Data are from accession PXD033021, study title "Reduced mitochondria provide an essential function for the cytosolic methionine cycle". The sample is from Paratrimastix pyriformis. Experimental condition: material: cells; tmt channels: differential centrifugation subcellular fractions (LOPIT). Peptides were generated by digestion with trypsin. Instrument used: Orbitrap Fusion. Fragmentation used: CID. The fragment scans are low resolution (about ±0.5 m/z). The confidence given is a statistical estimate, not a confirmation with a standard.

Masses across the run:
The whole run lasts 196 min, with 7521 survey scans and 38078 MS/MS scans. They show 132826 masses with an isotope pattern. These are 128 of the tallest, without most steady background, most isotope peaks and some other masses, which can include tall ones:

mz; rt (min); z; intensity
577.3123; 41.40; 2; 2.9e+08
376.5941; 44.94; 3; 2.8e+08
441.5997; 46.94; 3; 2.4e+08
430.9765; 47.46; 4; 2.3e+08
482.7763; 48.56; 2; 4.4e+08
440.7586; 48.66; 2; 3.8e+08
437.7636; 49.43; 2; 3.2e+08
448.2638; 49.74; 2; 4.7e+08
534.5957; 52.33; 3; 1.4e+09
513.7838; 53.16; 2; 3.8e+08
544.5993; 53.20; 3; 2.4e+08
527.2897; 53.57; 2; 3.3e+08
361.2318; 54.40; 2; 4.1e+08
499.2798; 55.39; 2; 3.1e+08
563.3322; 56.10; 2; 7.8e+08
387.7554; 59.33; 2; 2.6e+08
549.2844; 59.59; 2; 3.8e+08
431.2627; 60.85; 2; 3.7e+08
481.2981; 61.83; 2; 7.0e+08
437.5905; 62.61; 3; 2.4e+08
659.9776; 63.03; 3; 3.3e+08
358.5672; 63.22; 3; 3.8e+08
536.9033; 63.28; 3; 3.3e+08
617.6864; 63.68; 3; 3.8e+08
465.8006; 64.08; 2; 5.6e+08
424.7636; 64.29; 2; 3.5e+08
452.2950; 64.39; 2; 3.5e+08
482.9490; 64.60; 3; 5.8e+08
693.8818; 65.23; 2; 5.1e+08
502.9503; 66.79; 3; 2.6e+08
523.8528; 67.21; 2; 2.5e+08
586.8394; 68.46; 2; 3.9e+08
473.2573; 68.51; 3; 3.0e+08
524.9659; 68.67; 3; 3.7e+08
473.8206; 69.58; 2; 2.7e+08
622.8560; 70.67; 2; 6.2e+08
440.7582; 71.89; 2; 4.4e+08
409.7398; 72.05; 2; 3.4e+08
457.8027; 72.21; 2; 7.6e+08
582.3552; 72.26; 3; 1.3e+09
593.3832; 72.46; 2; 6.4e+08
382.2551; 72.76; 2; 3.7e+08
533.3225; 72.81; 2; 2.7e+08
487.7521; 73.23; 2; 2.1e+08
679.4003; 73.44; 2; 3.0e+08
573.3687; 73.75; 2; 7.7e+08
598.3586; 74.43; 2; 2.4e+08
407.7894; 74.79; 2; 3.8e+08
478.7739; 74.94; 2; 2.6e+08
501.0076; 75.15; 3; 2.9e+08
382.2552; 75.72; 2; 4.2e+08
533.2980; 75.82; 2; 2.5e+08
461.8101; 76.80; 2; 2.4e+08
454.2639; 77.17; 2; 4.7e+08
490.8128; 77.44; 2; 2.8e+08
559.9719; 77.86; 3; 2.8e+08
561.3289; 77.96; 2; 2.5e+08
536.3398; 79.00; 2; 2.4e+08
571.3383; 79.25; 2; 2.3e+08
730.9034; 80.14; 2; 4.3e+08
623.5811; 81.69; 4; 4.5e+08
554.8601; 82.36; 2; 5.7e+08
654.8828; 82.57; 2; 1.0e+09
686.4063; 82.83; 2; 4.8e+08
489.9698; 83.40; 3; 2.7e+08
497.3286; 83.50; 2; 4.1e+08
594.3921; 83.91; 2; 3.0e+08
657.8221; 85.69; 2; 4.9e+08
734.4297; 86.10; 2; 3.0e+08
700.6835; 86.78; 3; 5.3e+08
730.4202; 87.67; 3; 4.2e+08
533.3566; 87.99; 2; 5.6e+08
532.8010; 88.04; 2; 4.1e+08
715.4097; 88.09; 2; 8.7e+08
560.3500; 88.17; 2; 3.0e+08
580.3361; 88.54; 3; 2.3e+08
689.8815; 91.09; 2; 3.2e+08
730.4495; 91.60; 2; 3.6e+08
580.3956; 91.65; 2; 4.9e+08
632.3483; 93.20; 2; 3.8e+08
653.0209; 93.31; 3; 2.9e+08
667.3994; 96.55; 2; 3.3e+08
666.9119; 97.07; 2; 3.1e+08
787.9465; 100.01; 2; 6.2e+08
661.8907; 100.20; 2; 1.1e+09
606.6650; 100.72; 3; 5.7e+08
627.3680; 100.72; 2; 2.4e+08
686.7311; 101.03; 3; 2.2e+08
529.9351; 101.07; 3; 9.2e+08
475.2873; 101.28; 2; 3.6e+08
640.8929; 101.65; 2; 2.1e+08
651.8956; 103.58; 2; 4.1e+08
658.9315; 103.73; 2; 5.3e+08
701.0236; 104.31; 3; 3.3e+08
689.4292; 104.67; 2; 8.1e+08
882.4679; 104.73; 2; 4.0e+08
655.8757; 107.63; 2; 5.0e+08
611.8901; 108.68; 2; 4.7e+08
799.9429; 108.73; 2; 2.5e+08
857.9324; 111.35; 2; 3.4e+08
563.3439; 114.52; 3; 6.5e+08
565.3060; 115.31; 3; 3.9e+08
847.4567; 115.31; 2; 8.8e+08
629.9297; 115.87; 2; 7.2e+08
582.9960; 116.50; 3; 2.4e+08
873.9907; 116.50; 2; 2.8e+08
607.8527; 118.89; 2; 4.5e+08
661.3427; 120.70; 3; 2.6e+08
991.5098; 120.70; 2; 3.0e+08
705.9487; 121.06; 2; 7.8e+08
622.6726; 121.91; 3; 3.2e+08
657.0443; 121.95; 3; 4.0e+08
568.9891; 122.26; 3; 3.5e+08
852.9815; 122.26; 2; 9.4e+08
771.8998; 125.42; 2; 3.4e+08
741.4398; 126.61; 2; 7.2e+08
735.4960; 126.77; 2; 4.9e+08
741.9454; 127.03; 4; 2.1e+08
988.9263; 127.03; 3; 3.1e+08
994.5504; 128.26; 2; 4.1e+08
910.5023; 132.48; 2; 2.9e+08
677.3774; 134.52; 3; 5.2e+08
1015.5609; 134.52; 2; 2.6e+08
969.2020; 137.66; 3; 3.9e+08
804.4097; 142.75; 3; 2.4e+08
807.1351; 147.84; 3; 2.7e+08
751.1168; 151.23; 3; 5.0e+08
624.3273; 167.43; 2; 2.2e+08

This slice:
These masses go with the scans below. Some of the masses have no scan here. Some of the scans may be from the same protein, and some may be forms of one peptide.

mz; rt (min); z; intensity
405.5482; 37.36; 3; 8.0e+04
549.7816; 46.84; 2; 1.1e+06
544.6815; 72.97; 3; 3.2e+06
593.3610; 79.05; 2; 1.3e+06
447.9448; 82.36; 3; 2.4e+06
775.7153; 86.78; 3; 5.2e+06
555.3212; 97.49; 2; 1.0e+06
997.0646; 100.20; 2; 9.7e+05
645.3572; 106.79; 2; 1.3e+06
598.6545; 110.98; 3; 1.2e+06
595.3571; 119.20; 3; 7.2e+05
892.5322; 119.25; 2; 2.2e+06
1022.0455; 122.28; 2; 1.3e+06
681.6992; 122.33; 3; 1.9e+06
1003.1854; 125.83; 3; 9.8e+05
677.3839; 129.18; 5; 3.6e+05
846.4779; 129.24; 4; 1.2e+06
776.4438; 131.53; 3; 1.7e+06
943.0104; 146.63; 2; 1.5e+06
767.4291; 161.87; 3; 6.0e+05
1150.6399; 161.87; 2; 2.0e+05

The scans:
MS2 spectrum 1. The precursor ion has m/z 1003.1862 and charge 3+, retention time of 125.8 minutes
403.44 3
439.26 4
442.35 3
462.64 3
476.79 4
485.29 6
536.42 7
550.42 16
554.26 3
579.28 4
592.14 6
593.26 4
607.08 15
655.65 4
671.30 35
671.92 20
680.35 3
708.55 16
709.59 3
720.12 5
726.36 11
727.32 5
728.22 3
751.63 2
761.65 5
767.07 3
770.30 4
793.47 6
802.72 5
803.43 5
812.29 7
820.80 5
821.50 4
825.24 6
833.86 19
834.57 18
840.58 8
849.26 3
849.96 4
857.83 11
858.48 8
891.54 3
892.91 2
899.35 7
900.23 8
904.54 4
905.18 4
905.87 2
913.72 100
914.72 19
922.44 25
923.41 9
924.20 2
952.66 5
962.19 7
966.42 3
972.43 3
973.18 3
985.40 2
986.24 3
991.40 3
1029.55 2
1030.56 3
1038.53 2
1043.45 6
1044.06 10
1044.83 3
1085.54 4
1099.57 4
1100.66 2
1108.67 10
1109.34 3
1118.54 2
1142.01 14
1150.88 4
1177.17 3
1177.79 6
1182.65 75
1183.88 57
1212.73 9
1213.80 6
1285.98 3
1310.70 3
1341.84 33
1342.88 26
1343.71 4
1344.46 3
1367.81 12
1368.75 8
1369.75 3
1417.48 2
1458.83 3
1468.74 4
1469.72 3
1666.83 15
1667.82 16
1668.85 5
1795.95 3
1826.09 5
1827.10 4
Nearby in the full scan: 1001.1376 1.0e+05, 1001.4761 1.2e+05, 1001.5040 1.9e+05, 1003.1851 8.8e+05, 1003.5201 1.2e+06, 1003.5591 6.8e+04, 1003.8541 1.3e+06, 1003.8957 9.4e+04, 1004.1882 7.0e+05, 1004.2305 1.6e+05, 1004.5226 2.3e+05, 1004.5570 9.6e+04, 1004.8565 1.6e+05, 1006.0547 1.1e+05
First choice: (+229.16)-LVHEPFFIEPTTGQPYPVATDTYR
P(correct): 99%
Protein: Dynein regulatory complex subunit 7 (PAPYR_1089, A0ABQ8UTJ0)
What each peak is: y3 = 439.26, b2 = 442.35, b6^2 = 476.79, b7^2 = 550.42, y4 = 554.26, b8^2 = 607.08, b9^2 = 671.30, b4 = 708.55, b4+i = 709.59, y6 = 726.36, y6+i = 727.32, y15^2 = 833.86, b14^2 = 913.72, y8 = 922.44, y8+i = 923.41, b6 = 952.66, b15^2 = 962.19, y9 = 1085.54, b7 = 1099.57, b7+i = 1100.66, b19^2 = 1177.17, y10 = 1182.65, b8 = 1212.73, b8+i = 1213.80, y11 = 1310.70, b9 = 1341.84, b9+i = 1342.88, y12 = 1367.81, y12+i = 1368.75, y13 = 1468.74, y13+i = 1469.72, y15 = 1666.83, y15+i = 1667.82, y16 = 1795.95, b14 = 1826.09, b14+i = 1827.10

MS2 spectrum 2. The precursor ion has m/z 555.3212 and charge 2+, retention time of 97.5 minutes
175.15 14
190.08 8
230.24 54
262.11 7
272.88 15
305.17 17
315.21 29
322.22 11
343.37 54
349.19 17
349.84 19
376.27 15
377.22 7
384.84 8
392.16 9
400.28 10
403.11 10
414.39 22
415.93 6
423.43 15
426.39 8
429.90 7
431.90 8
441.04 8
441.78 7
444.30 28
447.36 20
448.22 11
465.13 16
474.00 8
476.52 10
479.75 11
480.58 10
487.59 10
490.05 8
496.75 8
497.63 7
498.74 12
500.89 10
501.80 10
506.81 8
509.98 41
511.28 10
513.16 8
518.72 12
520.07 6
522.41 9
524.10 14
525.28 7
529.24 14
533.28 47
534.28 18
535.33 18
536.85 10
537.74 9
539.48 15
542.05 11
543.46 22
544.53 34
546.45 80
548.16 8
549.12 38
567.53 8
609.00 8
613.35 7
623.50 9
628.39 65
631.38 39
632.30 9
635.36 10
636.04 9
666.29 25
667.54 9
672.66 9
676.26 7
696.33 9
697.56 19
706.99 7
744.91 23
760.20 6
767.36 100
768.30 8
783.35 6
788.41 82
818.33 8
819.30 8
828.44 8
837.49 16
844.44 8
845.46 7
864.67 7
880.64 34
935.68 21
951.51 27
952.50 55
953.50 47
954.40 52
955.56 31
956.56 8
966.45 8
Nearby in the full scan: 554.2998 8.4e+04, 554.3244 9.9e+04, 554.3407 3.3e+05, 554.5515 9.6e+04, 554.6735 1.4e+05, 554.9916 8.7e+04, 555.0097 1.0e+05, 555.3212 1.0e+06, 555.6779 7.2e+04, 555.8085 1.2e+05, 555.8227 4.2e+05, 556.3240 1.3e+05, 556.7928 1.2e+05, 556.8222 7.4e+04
First choice: (+229.16)-LTIAC(+57.02)FR
P(correct): 40%
Protein: TNF-receptor-associated factor 1 (PAPYR_4184, A0ABQ8UMT6), if the peptide is right
What each peak is: y1 = 175.15, y2-NH3 = 305.17, a1 = 315.21, y2 = 322.22, b1 = 343.37, b2 = 444.30, y3-NH3 = 465.13, parent-H2O^2 = 546.45, b4 = 628.39, y5 = 666.29, y6 = 767.36, y6+i = 768.30, b5 = 788.41

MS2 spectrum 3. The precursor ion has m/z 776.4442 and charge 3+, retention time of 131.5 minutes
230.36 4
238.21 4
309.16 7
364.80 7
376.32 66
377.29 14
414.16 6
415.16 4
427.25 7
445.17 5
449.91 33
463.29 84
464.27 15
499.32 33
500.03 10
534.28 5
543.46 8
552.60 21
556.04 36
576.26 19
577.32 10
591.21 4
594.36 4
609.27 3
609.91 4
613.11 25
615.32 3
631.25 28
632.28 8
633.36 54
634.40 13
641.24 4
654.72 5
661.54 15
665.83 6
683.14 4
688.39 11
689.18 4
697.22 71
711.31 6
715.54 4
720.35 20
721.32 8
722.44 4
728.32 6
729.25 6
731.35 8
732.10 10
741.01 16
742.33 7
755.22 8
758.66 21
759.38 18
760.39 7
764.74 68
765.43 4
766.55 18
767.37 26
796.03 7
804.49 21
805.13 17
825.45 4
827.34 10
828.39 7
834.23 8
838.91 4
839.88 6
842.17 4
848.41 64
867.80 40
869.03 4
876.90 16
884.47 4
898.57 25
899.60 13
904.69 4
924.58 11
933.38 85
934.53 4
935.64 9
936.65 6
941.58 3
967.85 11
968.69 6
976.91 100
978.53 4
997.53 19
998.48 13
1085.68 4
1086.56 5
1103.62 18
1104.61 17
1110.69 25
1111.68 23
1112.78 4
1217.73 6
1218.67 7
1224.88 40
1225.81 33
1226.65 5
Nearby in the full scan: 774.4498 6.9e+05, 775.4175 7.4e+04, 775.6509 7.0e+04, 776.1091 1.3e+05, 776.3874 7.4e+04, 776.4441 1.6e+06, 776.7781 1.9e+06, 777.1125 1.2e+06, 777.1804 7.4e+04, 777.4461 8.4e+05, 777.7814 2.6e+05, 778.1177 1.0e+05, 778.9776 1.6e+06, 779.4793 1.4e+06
First choice: (+229.16)-SGAWPVAVLNPASAGSGLSK(+229.16)
P(correct): 99%
Protein: IPT/TIG domain protein (PAPYR_8378, A0ABQ8UD88)
What each peak is: y1 = 376.32, y1+i = 377.29, b3-H2O = 427.25, b7^2 = 449.91, y2 = 463.29, y2+i = 464.27, b8^2 = 499.32, y10-H2O^2 = 543.46, y10^2 = 552.60, b9^2 = 556.04, y3 = 576.26, y3+i = 577.32, y11^2 = 609.27, b10^2 = 613.11, b4 = 631.25, b4+i = 632.28, y4 = 633.36, y4+i = 634.40, b11^2 = 661.54, y12^2 = 665.83, b12^2 = 697.22, y13^2 = 715.54, y5 = 720.35, y5+i = 721.32, b5 = 728.32, b13-H2O^2 = 731.35, y6-H2O = 759.38, b15^2 = 804.49, b6 = 827.34, y7 = 848.41, b17^2 = 876.90, b7 = 898.57, b7+i = 899.60, b18^2 = 933.38, y8 = 935.64, y8+i = 936.65, b19^2 = 976.91, b8 = 997.53, b8+i = 998.48, y10 = 1103.62, b9 = 1110.69, y11 = 1217.73, b10 = 1224.88, b10+i = 1225.81

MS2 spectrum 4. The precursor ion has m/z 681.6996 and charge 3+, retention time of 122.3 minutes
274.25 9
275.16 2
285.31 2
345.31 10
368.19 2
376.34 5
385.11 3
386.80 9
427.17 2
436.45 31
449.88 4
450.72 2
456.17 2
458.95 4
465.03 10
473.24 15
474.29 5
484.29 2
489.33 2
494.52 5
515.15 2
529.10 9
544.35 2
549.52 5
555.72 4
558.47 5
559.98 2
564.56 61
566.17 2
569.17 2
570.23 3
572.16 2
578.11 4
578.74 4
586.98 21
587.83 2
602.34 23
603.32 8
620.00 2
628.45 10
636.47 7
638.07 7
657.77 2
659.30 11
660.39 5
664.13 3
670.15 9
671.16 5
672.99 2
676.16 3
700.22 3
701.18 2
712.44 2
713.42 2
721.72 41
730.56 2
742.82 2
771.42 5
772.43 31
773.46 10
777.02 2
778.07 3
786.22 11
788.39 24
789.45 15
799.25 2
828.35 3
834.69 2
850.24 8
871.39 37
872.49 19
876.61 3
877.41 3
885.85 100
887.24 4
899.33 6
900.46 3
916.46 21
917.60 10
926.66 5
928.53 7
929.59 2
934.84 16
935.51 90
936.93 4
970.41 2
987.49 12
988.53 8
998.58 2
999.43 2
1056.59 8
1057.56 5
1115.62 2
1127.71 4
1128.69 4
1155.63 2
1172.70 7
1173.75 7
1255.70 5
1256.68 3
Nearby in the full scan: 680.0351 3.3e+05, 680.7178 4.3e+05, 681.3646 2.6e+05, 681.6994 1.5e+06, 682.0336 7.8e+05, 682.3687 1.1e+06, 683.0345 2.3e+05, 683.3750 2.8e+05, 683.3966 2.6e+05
First choice: (+229.16)-SLNDLVGQAQWEQAVR
P(correct): 99%
Protein: Intraflagellar transport protein 80 (PAPYR_3950, A0ABQ8UN38)
What each peak is: y2 = 274.25, y3 = 345.31, b5^2 = 386.80, b6^2 = 436.45, b7^2 = 465.03, y4 = 473.24, y4+i = 474.29, b8^2 = 529.10, b3 = 544.35, y9^2 = 558.47, b9^2 = 564.56, y10^2 = 586.98, y5 = 602.34, y5+i = 603.32, b10^2 = 628.45, y11^2 = 636.47, b4 = 659.30, b4+i = 660.39, b11^2 = 721.72, b5 = 772.43, b5+i = 773.46, b12^2 = 786.22, y6 = 788.39, y6+i = 789.45, b6 = 871.39, b6+i = 872.49, b14^2 = 885.85, y7 = 916.46, y7+i = 917.60, b7 = 928.53, b7+i = 929.59, b15^2 = 934.84, y8 = 987.49, y8+i = 988.53, b8 = 1056.59, b8+i = 1057.56, y9 = 1115.62, b9 = 1127.71, y10 = 1172.70, b10 = 1255.70, b10+i = 1256.68

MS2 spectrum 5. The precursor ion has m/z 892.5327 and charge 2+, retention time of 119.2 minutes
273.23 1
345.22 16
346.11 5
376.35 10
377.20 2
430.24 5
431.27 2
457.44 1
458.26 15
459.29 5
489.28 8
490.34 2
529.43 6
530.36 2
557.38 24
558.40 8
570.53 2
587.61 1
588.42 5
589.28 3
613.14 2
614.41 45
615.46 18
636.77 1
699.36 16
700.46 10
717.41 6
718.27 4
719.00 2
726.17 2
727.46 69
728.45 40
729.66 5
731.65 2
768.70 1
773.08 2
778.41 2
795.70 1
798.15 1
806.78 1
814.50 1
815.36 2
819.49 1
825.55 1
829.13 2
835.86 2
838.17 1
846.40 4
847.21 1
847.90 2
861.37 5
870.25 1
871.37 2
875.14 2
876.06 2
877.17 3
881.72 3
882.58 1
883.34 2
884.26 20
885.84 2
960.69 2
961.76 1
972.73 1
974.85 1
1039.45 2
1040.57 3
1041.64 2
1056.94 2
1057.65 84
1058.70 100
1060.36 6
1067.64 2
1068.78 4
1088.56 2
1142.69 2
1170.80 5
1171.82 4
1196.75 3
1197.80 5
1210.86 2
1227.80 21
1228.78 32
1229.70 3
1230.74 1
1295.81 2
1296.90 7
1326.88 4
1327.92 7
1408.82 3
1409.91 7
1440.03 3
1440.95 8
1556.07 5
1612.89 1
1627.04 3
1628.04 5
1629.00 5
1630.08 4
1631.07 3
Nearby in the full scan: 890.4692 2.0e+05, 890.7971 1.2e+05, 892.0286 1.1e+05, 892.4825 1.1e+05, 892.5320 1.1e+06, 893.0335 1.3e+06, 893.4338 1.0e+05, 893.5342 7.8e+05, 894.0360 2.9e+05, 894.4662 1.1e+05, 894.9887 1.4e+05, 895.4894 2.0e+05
First choice: (+229.16)-DLVGIPNEEVLK(+229.16)
P(correct): 99%
Protein: Parp8 protein (PAPYR_2539, A0ABQ8UPK0)
What each peak is: b1 = 345.22, y1 = 376.35, y1+i = 377.20, a2 = 430.24, b2 = 458.26, b2+i = 459.29, y2 = 489.28, y2+i = 490.34, b3 = 557.38, b3+i = 558.40, y3 = 588.42, y3+i = 589.28, b4 = 614.41, b4+i = 615.46, a5 or y4-H2O = 699.36, y4 = 717.41, b5 = 727.46, b5+i = 728.45, y5 = 846.40, y5+i = 847.21, parent-NH3^2 = 884.26, y6 = 960.69, y6+i = 961.76, y7-NH3 = 1040.57, y7-NH3+i = 1041.64, y7 = 1057.65, b8 = 1067.64, y8 = 1170.80, y8+i = 1171.82, b9 = 1196.75, y9 = 1227.80, b10 = 1295.81, y10 = 1326.88, b11 = 1408.82, y11 = 1440.03

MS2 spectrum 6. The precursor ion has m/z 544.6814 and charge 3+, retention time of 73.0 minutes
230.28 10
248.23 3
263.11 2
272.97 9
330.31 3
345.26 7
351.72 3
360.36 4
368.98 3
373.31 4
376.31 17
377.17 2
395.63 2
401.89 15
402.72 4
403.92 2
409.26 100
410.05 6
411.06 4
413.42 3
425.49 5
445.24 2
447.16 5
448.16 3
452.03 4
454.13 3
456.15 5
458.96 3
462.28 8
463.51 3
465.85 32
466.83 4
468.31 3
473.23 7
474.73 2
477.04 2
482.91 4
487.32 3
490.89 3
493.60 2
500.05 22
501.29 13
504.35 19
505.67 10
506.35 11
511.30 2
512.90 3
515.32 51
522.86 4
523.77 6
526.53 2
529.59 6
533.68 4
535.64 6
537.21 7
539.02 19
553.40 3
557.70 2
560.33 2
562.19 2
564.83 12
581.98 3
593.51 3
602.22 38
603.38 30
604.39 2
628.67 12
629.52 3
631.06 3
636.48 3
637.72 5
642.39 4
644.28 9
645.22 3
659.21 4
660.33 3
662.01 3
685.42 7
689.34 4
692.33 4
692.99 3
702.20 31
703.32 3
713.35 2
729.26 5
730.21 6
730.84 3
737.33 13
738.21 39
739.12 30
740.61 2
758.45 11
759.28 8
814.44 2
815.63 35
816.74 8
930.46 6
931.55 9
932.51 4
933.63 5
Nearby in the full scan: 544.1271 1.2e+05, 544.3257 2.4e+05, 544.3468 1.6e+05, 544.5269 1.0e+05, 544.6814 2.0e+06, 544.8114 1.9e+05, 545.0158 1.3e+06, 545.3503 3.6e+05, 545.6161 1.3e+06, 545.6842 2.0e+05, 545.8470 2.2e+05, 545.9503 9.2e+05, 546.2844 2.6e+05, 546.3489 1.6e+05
First choice: (+229.16)-DK(+229.16)DLVVQK(+229.16)
P(correct): 99%
Protein: Parp8 protein (PAPYR_2539, A0ABQ8UPK0)
What each peak is: b1 = 345.26, y1 = 376.31, y1+i = 377.17, b3^2 = 409.26, y6^2 or b4^2 = 465.85, y2 = 504.35, b5-H2O^2 = 506.35, b5^2 = 515.32, parent-H2O^3 = 539.02, b6^2 = 564.83, y7^2 = 644.28, b2 or y4 = 702.20, y5 = 815.63, y5+i = 816.74

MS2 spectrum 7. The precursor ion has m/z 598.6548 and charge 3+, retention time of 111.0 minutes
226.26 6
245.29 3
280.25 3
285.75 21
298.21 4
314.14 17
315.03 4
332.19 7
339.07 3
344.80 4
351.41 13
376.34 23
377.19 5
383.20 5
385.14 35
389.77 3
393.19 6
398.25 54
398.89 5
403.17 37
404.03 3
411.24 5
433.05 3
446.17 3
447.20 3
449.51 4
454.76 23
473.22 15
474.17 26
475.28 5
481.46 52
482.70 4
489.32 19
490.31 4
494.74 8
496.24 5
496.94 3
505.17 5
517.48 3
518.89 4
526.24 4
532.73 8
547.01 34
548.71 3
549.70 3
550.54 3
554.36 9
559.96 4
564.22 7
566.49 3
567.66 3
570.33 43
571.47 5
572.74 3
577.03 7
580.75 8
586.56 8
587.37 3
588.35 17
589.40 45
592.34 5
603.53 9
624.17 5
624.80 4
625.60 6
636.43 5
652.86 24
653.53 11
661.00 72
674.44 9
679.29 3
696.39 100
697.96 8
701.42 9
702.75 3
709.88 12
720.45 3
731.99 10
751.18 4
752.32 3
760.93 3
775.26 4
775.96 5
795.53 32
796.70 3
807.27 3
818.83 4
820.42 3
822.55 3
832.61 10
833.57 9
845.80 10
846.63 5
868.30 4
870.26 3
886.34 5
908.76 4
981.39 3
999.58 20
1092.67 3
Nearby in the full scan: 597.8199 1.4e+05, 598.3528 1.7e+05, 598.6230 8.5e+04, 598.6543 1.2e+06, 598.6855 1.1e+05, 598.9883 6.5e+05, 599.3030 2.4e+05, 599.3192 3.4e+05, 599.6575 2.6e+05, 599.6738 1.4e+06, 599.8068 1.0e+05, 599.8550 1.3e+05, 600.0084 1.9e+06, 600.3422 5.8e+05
First choice: (+42.01)-SDSAADPTVLPQPPK(+229.16)
P(correct): 99%
Protein: Mitotic spindle-associated MMXD complex subunit MIP18 (PAPYR_5718, A0ABQ8UKP4)
What each peak is: y3^2 = 285.75, b3-H2O = 314.14, b3 = 332.19, y1 = 376.34, y1+i = 377.19, b8-H2O^2 or b4-H2O = 385.14, y5^2 = 398.25, b4 = 403.17, b4+i = 404.03, y6^2 = 454.76, y2 = 473.22, b5 = 474.17, b5+i = 475.28, y3 = 570.33, y3+i = 571.47, b6 = 589.40, y9^2 = 603.53, y10^2 = 661.00, y11^2 = 696.39, b14^2 = 709.88, y12^2 = 731.99, y5 = 795.53, y5+i = 796.70, b9 = 886.34, b10 = 999.58

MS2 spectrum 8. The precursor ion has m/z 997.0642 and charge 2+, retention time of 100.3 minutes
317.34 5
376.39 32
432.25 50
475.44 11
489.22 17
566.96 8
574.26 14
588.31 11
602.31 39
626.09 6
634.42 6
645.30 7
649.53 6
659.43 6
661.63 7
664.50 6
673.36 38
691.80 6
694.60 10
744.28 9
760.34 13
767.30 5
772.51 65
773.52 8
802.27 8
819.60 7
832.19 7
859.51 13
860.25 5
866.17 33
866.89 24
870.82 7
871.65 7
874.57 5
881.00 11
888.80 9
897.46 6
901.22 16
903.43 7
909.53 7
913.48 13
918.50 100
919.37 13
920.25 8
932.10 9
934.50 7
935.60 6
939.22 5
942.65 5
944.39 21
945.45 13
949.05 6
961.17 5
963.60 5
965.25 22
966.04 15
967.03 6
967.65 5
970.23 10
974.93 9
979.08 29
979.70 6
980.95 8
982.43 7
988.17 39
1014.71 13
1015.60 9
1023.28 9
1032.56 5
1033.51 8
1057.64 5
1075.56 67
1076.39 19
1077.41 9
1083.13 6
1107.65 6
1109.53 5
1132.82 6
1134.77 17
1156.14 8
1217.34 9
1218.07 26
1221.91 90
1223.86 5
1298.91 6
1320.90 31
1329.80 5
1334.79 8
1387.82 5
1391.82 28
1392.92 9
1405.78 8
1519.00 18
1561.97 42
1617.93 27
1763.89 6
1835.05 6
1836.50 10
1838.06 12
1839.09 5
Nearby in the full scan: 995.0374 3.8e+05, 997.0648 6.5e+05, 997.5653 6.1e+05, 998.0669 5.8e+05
First choice: (+229.16)-SDGIAVSTDGTTAIVK(+229.16)
P(correct): 99%
Protein: TNF-receptor-associated factor 1 (PAPYR_4184, A0ABQ8UMT6)
What each peak is: b1 = 317.34, y1 = 376.39, b2 = 432.25, y2 = 475.44, b3 = 489.22, a4 = 574.26, y3 = 588.31, b4 = 602.31, a5 = 645.30, y4 = 659.43, b5 = 673.36, y5 = 760.34, b6 = 772.51, b6+i = 773.52, b7 = 859.51, y7 = 918.50, y7+i = 919.37, b8-H2O = 942.65, parent-H2O^2 = 988.17, y8 = 1033.51, b9-H2O = 1057.64, b9 = 1075.56, b9+i = 1076.39, b10 = 1132.82, y9 = 1134.77, y10 = 1221.91, y11 = 1320.90, b12 = 1334.79, b13-H2O = 1387.82, y12 = 1391.82, y12+i = 1392.92, b13 = 1405.78, b14 = 1519.00, y14 = 1561.97, b15 = 1617.93

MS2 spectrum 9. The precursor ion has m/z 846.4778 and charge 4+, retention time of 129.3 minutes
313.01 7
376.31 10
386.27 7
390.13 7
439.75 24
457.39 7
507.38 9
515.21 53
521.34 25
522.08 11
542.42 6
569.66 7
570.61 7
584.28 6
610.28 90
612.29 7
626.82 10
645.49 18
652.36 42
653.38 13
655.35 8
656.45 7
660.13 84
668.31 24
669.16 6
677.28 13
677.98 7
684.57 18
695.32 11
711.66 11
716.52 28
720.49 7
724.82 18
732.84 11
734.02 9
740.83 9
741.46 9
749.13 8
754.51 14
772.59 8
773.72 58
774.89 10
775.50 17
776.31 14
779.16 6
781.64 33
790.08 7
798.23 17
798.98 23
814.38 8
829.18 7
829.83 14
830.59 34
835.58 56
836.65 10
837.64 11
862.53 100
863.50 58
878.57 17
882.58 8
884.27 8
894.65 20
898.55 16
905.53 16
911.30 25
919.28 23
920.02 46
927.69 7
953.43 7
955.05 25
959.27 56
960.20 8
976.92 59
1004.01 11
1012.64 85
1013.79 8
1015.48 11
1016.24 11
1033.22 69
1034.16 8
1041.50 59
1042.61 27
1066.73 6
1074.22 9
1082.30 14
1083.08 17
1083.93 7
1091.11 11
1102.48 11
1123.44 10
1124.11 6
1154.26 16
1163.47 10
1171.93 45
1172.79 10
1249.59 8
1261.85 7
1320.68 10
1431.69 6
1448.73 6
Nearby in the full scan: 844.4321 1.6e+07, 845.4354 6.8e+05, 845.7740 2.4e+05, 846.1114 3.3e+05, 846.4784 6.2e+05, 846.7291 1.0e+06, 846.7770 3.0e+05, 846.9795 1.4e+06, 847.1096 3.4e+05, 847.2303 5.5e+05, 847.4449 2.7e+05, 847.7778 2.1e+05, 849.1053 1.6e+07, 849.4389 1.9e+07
First choice: (+229.16)-GIHDPEYPNTLEELNIVK(+229.16)PEFIK(+229.16)
P(correct): 99%
Protein: Mitotic spindle-associated MMXD complex subunit MIP18 (PAPYR_5718, A0ABQ8UKP4)
What each peak is: y1 = 376.31, b6^2 = 439.75, b7^2 = 521.34, b9^2 = 626.82, b4 = 652.36, b4+i = 653.38, y7^2 = 660.13, y8^2 = 716.52, b11-H2O^2 = 724.82, y9^2 = 773.72, y16^3 = 781.64, y5 = 862.53, y5+i = 863.50, b6 = 878.57, y11^2 = 894.65, y12^2 = 959.27, b15^2 = 976.92, y13^2 = 1015.48, b16^2 or y22^3 = 1033.22, b7 = 1041.50, b7+i = 1042.61, y15^2 = 1123.44, y16^2 = 1171.93, b11-H2O = 1448.73

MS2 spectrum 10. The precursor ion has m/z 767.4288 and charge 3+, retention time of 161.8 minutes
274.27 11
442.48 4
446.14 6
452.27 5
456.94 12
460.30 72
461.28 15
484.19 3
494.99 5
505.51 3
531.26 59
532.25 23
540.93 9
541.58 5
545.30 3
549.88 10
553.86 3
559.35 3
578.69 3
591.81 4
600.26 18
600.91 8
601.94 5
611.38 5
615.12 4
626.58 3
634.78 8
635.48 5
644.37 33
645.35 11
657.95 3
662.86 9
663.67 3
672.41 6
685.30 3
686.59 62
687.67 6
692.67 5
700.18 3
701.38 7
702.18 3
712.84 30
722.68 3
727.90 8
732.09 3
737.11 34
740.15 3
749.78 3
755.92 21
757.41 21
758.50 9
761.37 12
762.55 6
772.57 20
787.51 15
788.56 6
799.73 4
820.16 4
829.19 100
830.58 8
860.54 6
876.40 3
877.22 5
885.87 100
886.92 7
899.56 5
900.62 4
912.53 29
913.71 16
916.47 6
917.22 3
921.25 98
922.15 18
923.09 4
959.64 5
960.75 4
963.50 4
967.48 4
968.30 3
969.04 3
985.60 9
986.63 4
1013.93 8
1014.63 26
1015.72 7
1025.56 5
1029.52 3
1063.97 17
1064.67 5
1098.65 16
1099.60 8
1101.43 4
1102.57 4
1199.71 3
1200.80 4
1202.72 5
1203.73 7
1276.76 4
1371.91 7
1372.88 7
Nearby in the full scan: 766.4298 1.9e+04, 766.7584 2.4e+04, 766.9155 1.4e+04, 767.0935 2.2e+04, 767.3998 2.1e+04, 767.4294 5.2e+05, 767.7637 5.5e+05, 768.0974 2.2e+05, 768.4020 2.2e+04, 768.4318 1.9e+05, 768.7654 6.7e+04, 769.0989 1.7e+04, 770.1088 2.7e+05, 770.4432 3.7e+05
First choice: (+229.16)-VIETDPTLTSDAALLAWVR
P(correct): 99%
Protein: Calponin-homology (CH) domain-containing protein (PAPYR_3779, A0ABQ8ULJ0)
What each peak is: y2 = 274.27, b2 = 442.48, y3 = 460.30, y3+i = 461.28, y4 = 531.26, y4+i = 532.25, b8^2 = 549.88, b9^2 = 600.26, b10-H2O^2 = 634.78, y5 = 644.37, y5+i = 645.35, b4 = 672.41, b11^2 = 701.38, b12-H2O^2 = 727.90, b12^2 = 737.11, y6 or y14^2 = 757.41, parent-H2O^3 = 761.37, b13^2 = 772.57, b5 = 787.51, b5+i = 788.56, b14^2 = 829.19, b15^2 = 885.87, y8 = 899.56, b16^2 = 921.25, b7 = 985.60, b17^2 = 1013.93, y9 = 1014.63, y9+i = 1015.72, b18^2 = 1063.97, b8 = 1098.65, b8+i = 1099.60, b9 = 1199.71, y11 = 1202.72

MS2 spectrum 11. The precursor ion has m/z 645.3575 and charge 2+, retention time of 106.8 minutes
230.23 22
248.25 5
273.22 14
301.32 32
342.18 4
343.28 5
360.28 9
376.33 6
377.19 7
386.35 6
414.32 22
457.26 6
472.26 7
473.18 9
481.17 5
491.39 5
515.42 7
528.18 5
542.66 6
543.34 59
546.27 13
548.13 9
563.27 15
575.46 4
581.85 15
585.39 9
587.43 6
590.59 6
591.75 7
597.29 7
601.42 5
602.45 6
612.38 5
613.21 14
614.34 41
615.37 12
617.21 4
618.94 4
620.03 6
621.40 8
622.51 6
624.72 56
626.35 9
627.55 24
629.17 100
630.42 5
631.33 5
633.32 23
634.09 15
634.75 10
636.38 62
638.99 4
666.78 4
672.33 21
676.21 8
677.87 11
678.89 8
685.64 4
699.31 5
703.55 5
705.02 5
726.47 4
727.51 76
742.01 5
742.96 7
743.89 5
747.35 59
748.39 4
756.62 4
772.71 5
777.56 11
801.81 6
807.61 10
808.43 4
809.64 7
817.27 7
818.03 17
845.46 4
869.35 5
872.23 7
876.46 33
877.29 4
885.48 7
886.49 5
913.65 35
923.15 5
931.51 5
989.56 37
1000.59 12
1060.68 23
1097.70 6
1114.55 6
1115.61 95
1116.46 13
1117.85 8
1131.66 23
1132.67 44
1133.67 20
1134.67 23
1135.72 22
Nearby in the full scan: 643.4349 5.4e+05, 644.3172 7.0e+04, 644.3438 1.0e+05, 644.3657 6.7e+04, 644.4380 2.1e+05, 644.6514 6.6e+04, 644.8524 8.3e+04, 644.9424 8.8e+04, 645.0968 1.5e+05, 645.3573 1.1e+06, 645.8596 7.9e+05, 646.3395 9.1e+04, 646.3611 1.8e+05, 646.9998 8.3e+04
First choice: (+229.16)-AIEALWSDR
P(correct): 99%
Protein: Dynein regulatory complex subunit 7 (PAPYR_1089, A0ABQ8UTJ0)
What each peak is: a1 = 273.22, b1 = 301.32, y3-NH3 = 360.28, y3 = 377.19, a2 = 386.35, b2 = 414.32, a3 = 515.42, b3 = 543.34, y4-NH3 = 546.27, y4 = 563.27, b4 = 614.34, b4+i = 615.37, parent-H2O^2 = 636.38, b5 = 727.51, y6 = 747.35, y6+i = 748.39, y7 = 876.46, y7+i = 877.29, b6 = 913.65, y8 = 989.56, b7 = 1000.59, b8-H2O = 1097.70, b8 = 1115.61, b8+i = 1116.46

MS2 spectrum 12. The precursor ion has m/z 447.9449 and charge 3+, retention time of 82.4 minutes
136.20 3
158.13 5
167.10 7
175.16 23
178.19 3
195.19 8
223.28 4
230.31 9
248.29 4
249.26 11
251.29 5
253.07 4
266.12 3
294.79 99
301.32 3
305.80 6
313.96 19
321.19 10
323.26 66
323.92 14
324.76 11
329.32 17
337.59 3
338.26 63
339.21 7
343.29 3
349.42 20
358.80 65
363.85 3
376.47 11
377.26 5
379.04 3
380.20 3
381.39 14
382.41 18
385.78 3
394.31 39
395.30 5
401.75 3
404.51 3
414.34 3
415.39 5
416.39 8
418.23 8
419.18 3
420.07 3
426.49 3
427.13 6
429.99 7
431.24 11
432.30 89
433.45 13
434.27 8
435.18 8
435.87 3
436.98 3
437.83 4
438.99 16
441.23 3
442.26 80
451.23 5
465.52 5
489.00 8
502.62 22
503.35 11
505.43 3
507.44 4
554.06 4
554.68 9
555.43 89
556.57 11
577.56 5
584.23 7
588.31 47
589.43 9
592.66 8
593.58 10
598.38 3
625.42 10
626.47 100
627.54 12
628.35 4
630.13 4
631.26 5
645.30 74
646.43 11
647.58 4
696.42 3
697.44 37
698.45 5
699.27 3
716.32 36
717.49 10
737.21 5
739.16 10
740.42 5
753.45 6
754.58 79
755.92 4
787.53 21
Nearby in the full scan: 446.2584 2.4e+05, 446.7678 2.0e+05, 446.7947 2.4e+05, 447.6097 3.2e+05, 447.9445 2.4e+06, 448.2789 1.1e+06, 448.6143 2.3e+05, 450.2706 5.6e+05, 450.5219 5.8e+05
First choice: (+229.16)-VLLAAGHIYR
P(correct): 99%
Protein: Intraflagellar transport protein 80 (PAPYR_3950, A0ABQ8UN38)
What each peak is: imm. Y = 136.20, y1 = 175.16, y4^2 = 294.79, y2-NH3 = 321.19, y5^2 = 323.26, b1 = 329.32, y2 = 338.26, b5^2 = 349.42, y6^2 = 358.80, y7^2 = 394.31, a2 = 414.34, b3 = 555.43, b3+i = 556.57, y4 = 588.31, y4+i = 589.43, b4 = 626.47, b4+i = 627.54, y5 = 645.30, y5+i = 646.43, b5 = 697.44, b5+i = 698.45, y6 = 716.32, y6+i = 717.49, b6 = 754.58, y7 = 787.53

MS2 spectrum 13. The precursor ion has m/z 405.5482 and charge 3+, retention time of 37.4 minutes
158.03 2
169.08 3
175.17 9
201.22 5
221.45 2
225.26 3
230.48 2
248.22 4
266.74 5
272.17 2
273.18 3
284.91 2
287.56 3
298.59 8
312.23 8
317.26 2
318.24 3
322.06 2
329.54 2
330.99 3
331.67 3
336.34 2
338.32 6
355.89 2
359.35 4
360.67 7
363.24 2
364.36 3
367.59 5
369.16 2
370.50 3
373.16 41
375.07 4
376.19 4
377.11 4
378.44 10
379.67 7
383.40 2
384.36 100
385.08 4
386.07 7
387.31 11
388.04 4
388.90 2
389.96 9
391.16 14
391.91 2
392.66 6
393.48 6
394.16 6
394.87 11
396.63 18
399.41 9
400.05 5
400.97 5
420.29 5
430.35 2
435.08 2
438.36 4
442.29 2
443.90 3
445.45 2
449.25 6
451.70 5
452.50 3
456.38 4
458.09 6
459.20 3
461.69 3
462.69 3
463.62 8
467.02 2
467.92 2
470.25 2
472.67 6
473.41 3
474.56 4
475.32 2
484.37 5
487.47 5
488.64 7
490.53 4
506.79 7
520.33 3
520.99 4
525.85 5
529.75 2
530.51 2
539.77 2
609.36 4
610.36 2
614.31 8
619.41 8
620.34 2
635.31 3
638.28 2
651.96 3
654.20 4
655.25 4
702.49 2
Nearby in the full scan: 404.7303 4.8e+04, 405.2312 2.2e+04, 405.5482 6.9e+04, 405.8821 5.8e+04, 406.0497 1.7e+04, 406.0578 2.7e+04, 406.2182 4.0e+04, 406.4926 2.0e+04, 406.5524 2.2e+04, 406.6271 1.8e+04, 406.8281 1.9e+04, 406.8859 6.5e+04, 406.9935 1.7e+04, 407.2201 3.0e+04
First choice: (+229.16)-FLEM(+15.99)HHR
P(correct): 55%
Protein: Intraflagellar transport protein 80 (PAPYR_3950, A0ABQ8UN38), if the peptide is right
What each peak is: y1 = 175.17, y4^2 = 298.59, y2 = 312.23, y3 = 449.25, b3 = 619.41, b3+i = 620.34

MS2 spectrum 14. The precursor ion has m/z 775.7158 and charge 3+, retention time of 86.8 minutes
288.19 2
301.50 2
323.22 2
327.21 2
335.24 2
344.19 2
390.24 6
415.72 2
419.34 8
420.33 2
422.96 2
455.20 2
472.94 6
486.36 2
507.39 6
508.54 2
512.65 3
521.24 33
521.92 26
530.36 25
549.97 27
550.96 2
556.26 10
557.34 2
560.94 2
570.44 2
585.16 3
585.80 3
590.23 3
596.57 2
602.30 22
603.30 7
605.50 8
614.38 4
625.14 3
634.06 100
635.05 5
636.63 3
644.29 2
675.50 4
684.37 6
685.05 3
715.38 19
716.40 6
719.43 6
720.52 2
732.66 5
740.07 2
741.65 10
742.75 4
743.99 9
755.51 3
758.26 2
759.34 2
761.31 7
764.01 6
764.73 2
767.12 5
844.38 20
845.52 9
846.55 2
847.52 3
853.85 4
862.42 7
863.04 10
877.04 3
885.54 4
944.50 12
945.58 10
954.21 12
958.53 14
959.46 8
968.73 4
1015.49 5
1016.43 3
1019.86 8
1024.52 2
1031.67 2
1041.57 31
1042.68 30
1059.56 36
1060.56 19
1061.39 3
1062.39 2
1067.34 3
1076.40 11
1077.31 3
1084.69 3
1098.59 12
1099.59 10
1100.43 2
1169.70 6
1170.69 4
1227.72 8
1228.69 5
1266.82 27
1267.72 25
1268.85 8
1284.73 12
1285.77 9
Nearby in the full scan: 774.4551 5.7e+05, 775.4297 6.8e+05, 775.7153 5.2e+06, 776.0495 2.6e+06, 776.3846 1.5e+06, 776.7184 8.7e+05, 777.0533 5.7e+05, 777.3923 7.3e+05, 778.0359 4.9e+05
First choice: (+229.16)-C(+57.02)PDIENTPAGPPQYHMLR
P(correct): 99%
Protein: 4Fe-4S dicluster domain-containing protein (PAPYR_4505, A0ABQ8UKW8)
What each peak is: y2 = 288.19, b1 = 390.24, y3 = 419.34, y3+i = 420.33, y8^2 = 521.24, b7^2 = 530.36, y9^2 = 549.97, y4 = 556.26, y4+i = 557.34, b3 = 602.30, b3+i = 603.30, b9^2 = 614.38, y11^2 = 634.06, y12^2 = 684.37, b4 = 715.38, b4+i = 716.40, y5 = 719.43, y5+i = 720.52, y13^2 = 741.65, b5 = 844.38, b5+i = 845.52, y6 = 847.52, y15^2 = 862.42, b14^2 = 885.54, y7 = 944.50, b15^2 = 954.21, b6 = 958.53, b6+i = 959.46, y8-NH3 = 1024.52, y8 = 1041.57, b7 = 1059.56, b7+i = 1060.56, b17^2 = 1076.40, y9 = 1098.59, y9+i = 1099.59, y10 = 1169.70, y10+i = 1170.69, b9 = 1227.72, b9+i = 1228.69, y11 = 1266.82, y11+i = 1267.72, b10 = 1284.73, b10+i = 1285.77

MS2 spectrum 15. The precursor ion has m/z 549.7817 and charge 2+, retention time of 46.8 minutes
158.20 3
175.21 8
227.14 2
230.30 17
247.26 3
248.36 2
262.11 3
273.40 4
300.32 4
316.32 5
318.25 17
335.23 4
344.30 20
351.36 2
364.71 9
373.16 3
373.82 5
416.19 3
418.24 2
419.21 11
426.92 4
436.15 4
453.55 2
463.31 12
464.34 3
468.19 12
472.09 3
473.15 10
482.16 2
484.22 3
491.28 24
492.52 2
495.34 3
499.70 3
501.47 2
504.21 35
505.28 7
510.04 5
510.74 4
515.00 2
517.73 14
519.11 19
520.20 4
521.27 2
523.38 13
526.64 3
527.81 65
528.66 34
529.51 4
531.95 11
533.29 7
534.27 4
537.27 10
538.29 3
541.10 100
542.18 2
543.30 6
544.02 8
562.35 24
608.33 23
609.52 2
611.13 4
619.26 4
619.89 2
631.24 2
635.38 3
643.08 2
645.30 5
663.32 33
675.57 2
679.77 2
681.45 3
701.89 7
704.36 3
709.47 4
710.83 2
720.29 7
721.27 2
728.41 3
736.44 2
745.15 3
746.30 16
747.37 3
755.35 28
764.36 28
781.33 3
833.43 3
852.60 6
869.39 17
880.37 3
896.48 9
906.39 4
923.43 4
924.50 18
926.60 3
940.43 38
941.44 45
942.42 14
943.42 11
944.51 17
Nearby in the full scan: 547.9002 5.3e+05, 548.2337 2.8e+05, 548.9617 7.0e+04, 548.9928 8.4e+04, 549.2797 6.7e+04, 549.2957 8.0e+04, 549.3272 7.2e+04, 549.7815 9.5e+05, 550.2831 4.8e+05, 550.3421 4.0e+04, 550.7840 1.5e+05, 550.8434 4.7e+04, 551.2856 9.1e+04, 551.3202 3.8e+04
First choice: (+229.16)-NFATTC(+57.02)R
P(correct): 99%
Protein: IPT/TIG domain protein (PAPYR_8378, A0ABQ8UD88)
What each peak is: y1 = 175.21, a1 = 316.32, y2 = 335.23, b1 = 344.30, y3-H2O = 418.24, y3-NH3 = 419.21, y3 = 436.15, a2 = 463.31, b2 = 491.28, y4 = 537.27, y4+i = 538.29, parent-H2O^2 = 541.10, b3 = 562.35, y5 = 608.33, y5+i = 609.52, b4 = 663.32, y6 = 755.35, b5 = 764.36, a6 = 896.48, b6 = 924.50

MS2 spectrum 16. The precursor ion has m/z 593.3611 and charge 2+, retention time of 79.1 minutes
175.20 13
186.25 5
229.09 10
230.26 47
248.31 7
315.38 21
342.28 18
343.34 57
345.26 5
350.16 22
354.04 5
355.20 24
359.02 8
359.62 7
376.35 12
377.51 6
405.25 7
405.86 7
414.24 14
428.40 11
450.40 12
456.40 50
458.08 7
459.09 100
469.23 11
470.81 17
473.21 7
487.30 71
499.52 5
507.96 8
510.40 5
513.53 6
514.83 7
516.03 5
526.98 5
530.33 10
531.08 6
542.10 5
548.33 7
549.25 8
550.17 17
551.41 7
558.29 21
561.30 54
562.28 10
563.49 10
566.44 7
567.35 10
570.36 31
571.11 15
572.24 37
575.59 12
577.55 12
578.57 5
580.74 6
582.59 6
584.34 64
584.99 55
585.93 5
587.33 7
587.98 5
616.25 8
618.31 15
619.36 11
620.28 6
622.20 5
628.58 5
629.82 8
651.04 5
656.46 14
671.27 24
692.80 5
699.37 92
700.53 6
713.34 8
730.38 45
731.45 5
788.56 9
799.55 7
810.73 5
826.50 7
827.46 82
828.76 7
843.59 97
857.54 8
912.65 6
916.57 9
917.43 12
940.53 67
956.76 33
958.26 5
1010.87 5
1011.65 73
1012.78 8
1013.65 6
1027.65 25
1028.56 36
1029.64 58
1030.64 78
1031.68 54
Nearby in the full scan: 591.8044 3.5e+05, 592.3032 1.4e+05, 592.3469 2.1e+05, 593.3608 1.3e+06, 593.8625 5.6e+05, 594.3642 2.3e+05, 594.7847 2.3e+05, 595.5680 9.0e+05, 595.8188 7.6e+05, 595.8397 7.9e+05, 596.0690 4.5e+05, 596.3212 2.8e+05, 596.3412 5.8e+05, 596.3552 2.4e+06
First choice: (+229.16)-LINEQLAR
P(correct): 99%
Protein: TOG domain-containing protein (PAPYR_3213, A0ABQ8UT97)
What each peak is: y1 = 175.20, y2-NH3 = 229.09, a1 = 315.38, y3-NH3 = 342.28, b1 = 343.34, a2 = 428.40, b2 = 456.40, y4 = 487.30, b3 = 570.36, parent-H2O^2 = 584.34, y5 = 616.25, b4 = 699.37, b4+i = 700.53, y6-NH3 = 713.34, y6 = 730.38, y6+i = 731.45, y7-NH3 = 826.50, b5 = 827.46, y7 = 843.59, b6 = 940.53, b7 = 1011.65, b7+i = 1012.78

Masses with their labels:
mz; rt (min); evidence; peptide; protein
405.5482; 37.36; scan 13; (+229.16)-FLEM(+15.99)HHR (uncertain); Intraflagellar transport protein 80 (A0ABQ8UN38), if the peptide is right
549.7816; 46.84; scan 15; (+229.16)-NFATTC(+57.02)R; IPT/TIG domain protein (A0ABQ8UD88)
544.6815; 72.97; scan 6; (+229.16)-DK(+229.16)DLVVQK(+229.16); Parp8 protein (A0ABQ8UPK0)
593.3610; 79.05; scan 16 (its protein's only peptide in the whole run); (+229.16)-LINEQLAR; TOG domain-containing protein (A0ABQ8UT97) (rests on one peptide)
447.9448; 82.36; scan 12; (+229.16)-VLLAAGHIYR; Intraflagellar transport protein 80 (A0ABQ8UN38)
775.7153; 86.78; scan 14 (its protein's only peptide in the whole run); (+229.16)-C(+57.02)PDIENTPAGPPQYHMLR; 4Fe-4S dicluster domain-containing protein (A0ABQ8UKW8) (rests on one peptide)
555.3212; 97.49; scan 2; (+229.16)-LTIAC(+57.02)FR (only a guess); TNF-receptor-associated factor 1 (A0ABQ8UMT6), if the peptide is right
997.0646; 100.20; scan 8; (+229.16)-SDGIAVSTDGTTAIVK(+229.16); TNF-receptor-associated factor 1 (A0ABQ8UMT6)
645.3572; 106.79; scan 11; (+229.16)-AIEALWSDR; Dynein regulatory complex subunit 7 (A0ABQ8UTJ0)
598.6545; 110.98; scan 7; (+42.01)-SDSAADPTVLPQPPK(+229.16); Mitotic spindle-associated MMXD complex subunit MIP18 (A0ABQ8UKP4)
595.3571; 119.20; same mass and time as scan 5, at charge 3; (+229.16)-DLVGIPNEEVLK(+229.16); Parp8 protein (A0ABQ8UPK0)
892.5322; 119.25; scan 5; (+229.16)-DLVGIPNEEVLK(+229.16); Parp8 protein (A0ABQ8UPK0)
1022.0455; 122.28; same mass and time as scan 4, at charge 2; (+229.16)-SLNDLVGQAQWEQAVR; Intraflagellar transport protein 80 (A0ABQ8UN38)
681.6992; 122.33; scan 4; (+229.16)-SLNDLVGQAQWEQAVR; Intraflagellar transport protein 80 (A0ABQ8UN38)
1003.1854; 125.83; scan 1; (+229.16)-LVHEPFFIEPTTGQPYPVATDTYR; Dynein regulatory complex subunit 7 (A0ABQ8UTJ0)
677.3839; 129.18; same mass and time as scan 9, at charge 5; (+229.16)-GIHDPEYPNTLEELNIVK(+229.16)PEFIK(+229.16); Mitotic spindle-associated MMXD complex subunit MIP18 (A0ABQ8UKP4)
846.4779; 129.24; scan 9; (+229.16)-GIHDPEYPNTLEELNIVK(+229.16)PEFIK(+229.16); Mitotic spindle-associated MMXD complex subunit MIP18 (A0ABQ8UKP4)
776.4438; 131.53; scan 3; (+229.16)-SGAWPVAVLNPASAGSGLSK(+229.16); IPT/TIG domain protein (A0ABQ8UD88)
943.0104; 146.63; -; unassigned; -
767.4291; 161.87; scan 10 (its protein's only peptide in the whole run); (+229.16)-VIETDPTLTSDAALLAWVR; Calponin-homology (CH) domain-containing protein (A0ABQ8ULJ0) (rests on one peptide)
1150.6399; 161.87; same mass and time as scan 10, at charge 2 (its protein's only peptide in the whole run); (+229.16)-VIETDPTLTSDAALLAWVR; Calponin-homology (CH) domain-containing protein (A0ABQ8ULJ0) (rests on one peptide)

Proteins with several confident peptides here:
- Scans 1 and 11: 2 peptides of Dynein regulatory complex subunit 7 (PAPYR_1089, A0ABQ8UTJ0). These scans cover residues 1137-1169 of its 1540 residues.
- Scans 3 and 15: 2 peptides of IPT/TIG domain protein (PAPYR_8378, A0ABQ8UD88). These scans cover residues 384-390 and 540-559 of its 1624 residues.
- Scans 4 and 12: 2 peptides of Intraflagellar transport protein 80 (PAPYR_3950, A0ABQ8UN38). These scans cover residues 682-697 and 772-781 of its 871 residues. Scan 13 may belong here too.
- Scans 5 and 6: 2 peptides of Parp8 protein (PAPYR_2539, A0ABQ8UPK0). These scans cover residues 550-557 and 565-576 of its 795 residues.
- Scans 7 and 9: 2 peptides of Mitotic spindle-associated MMXD complex subunit MIP18 (PAPYR_5718, A0ABQ8UKP4). These scans cover residues 2-16 and 34-56 of its 167 residues.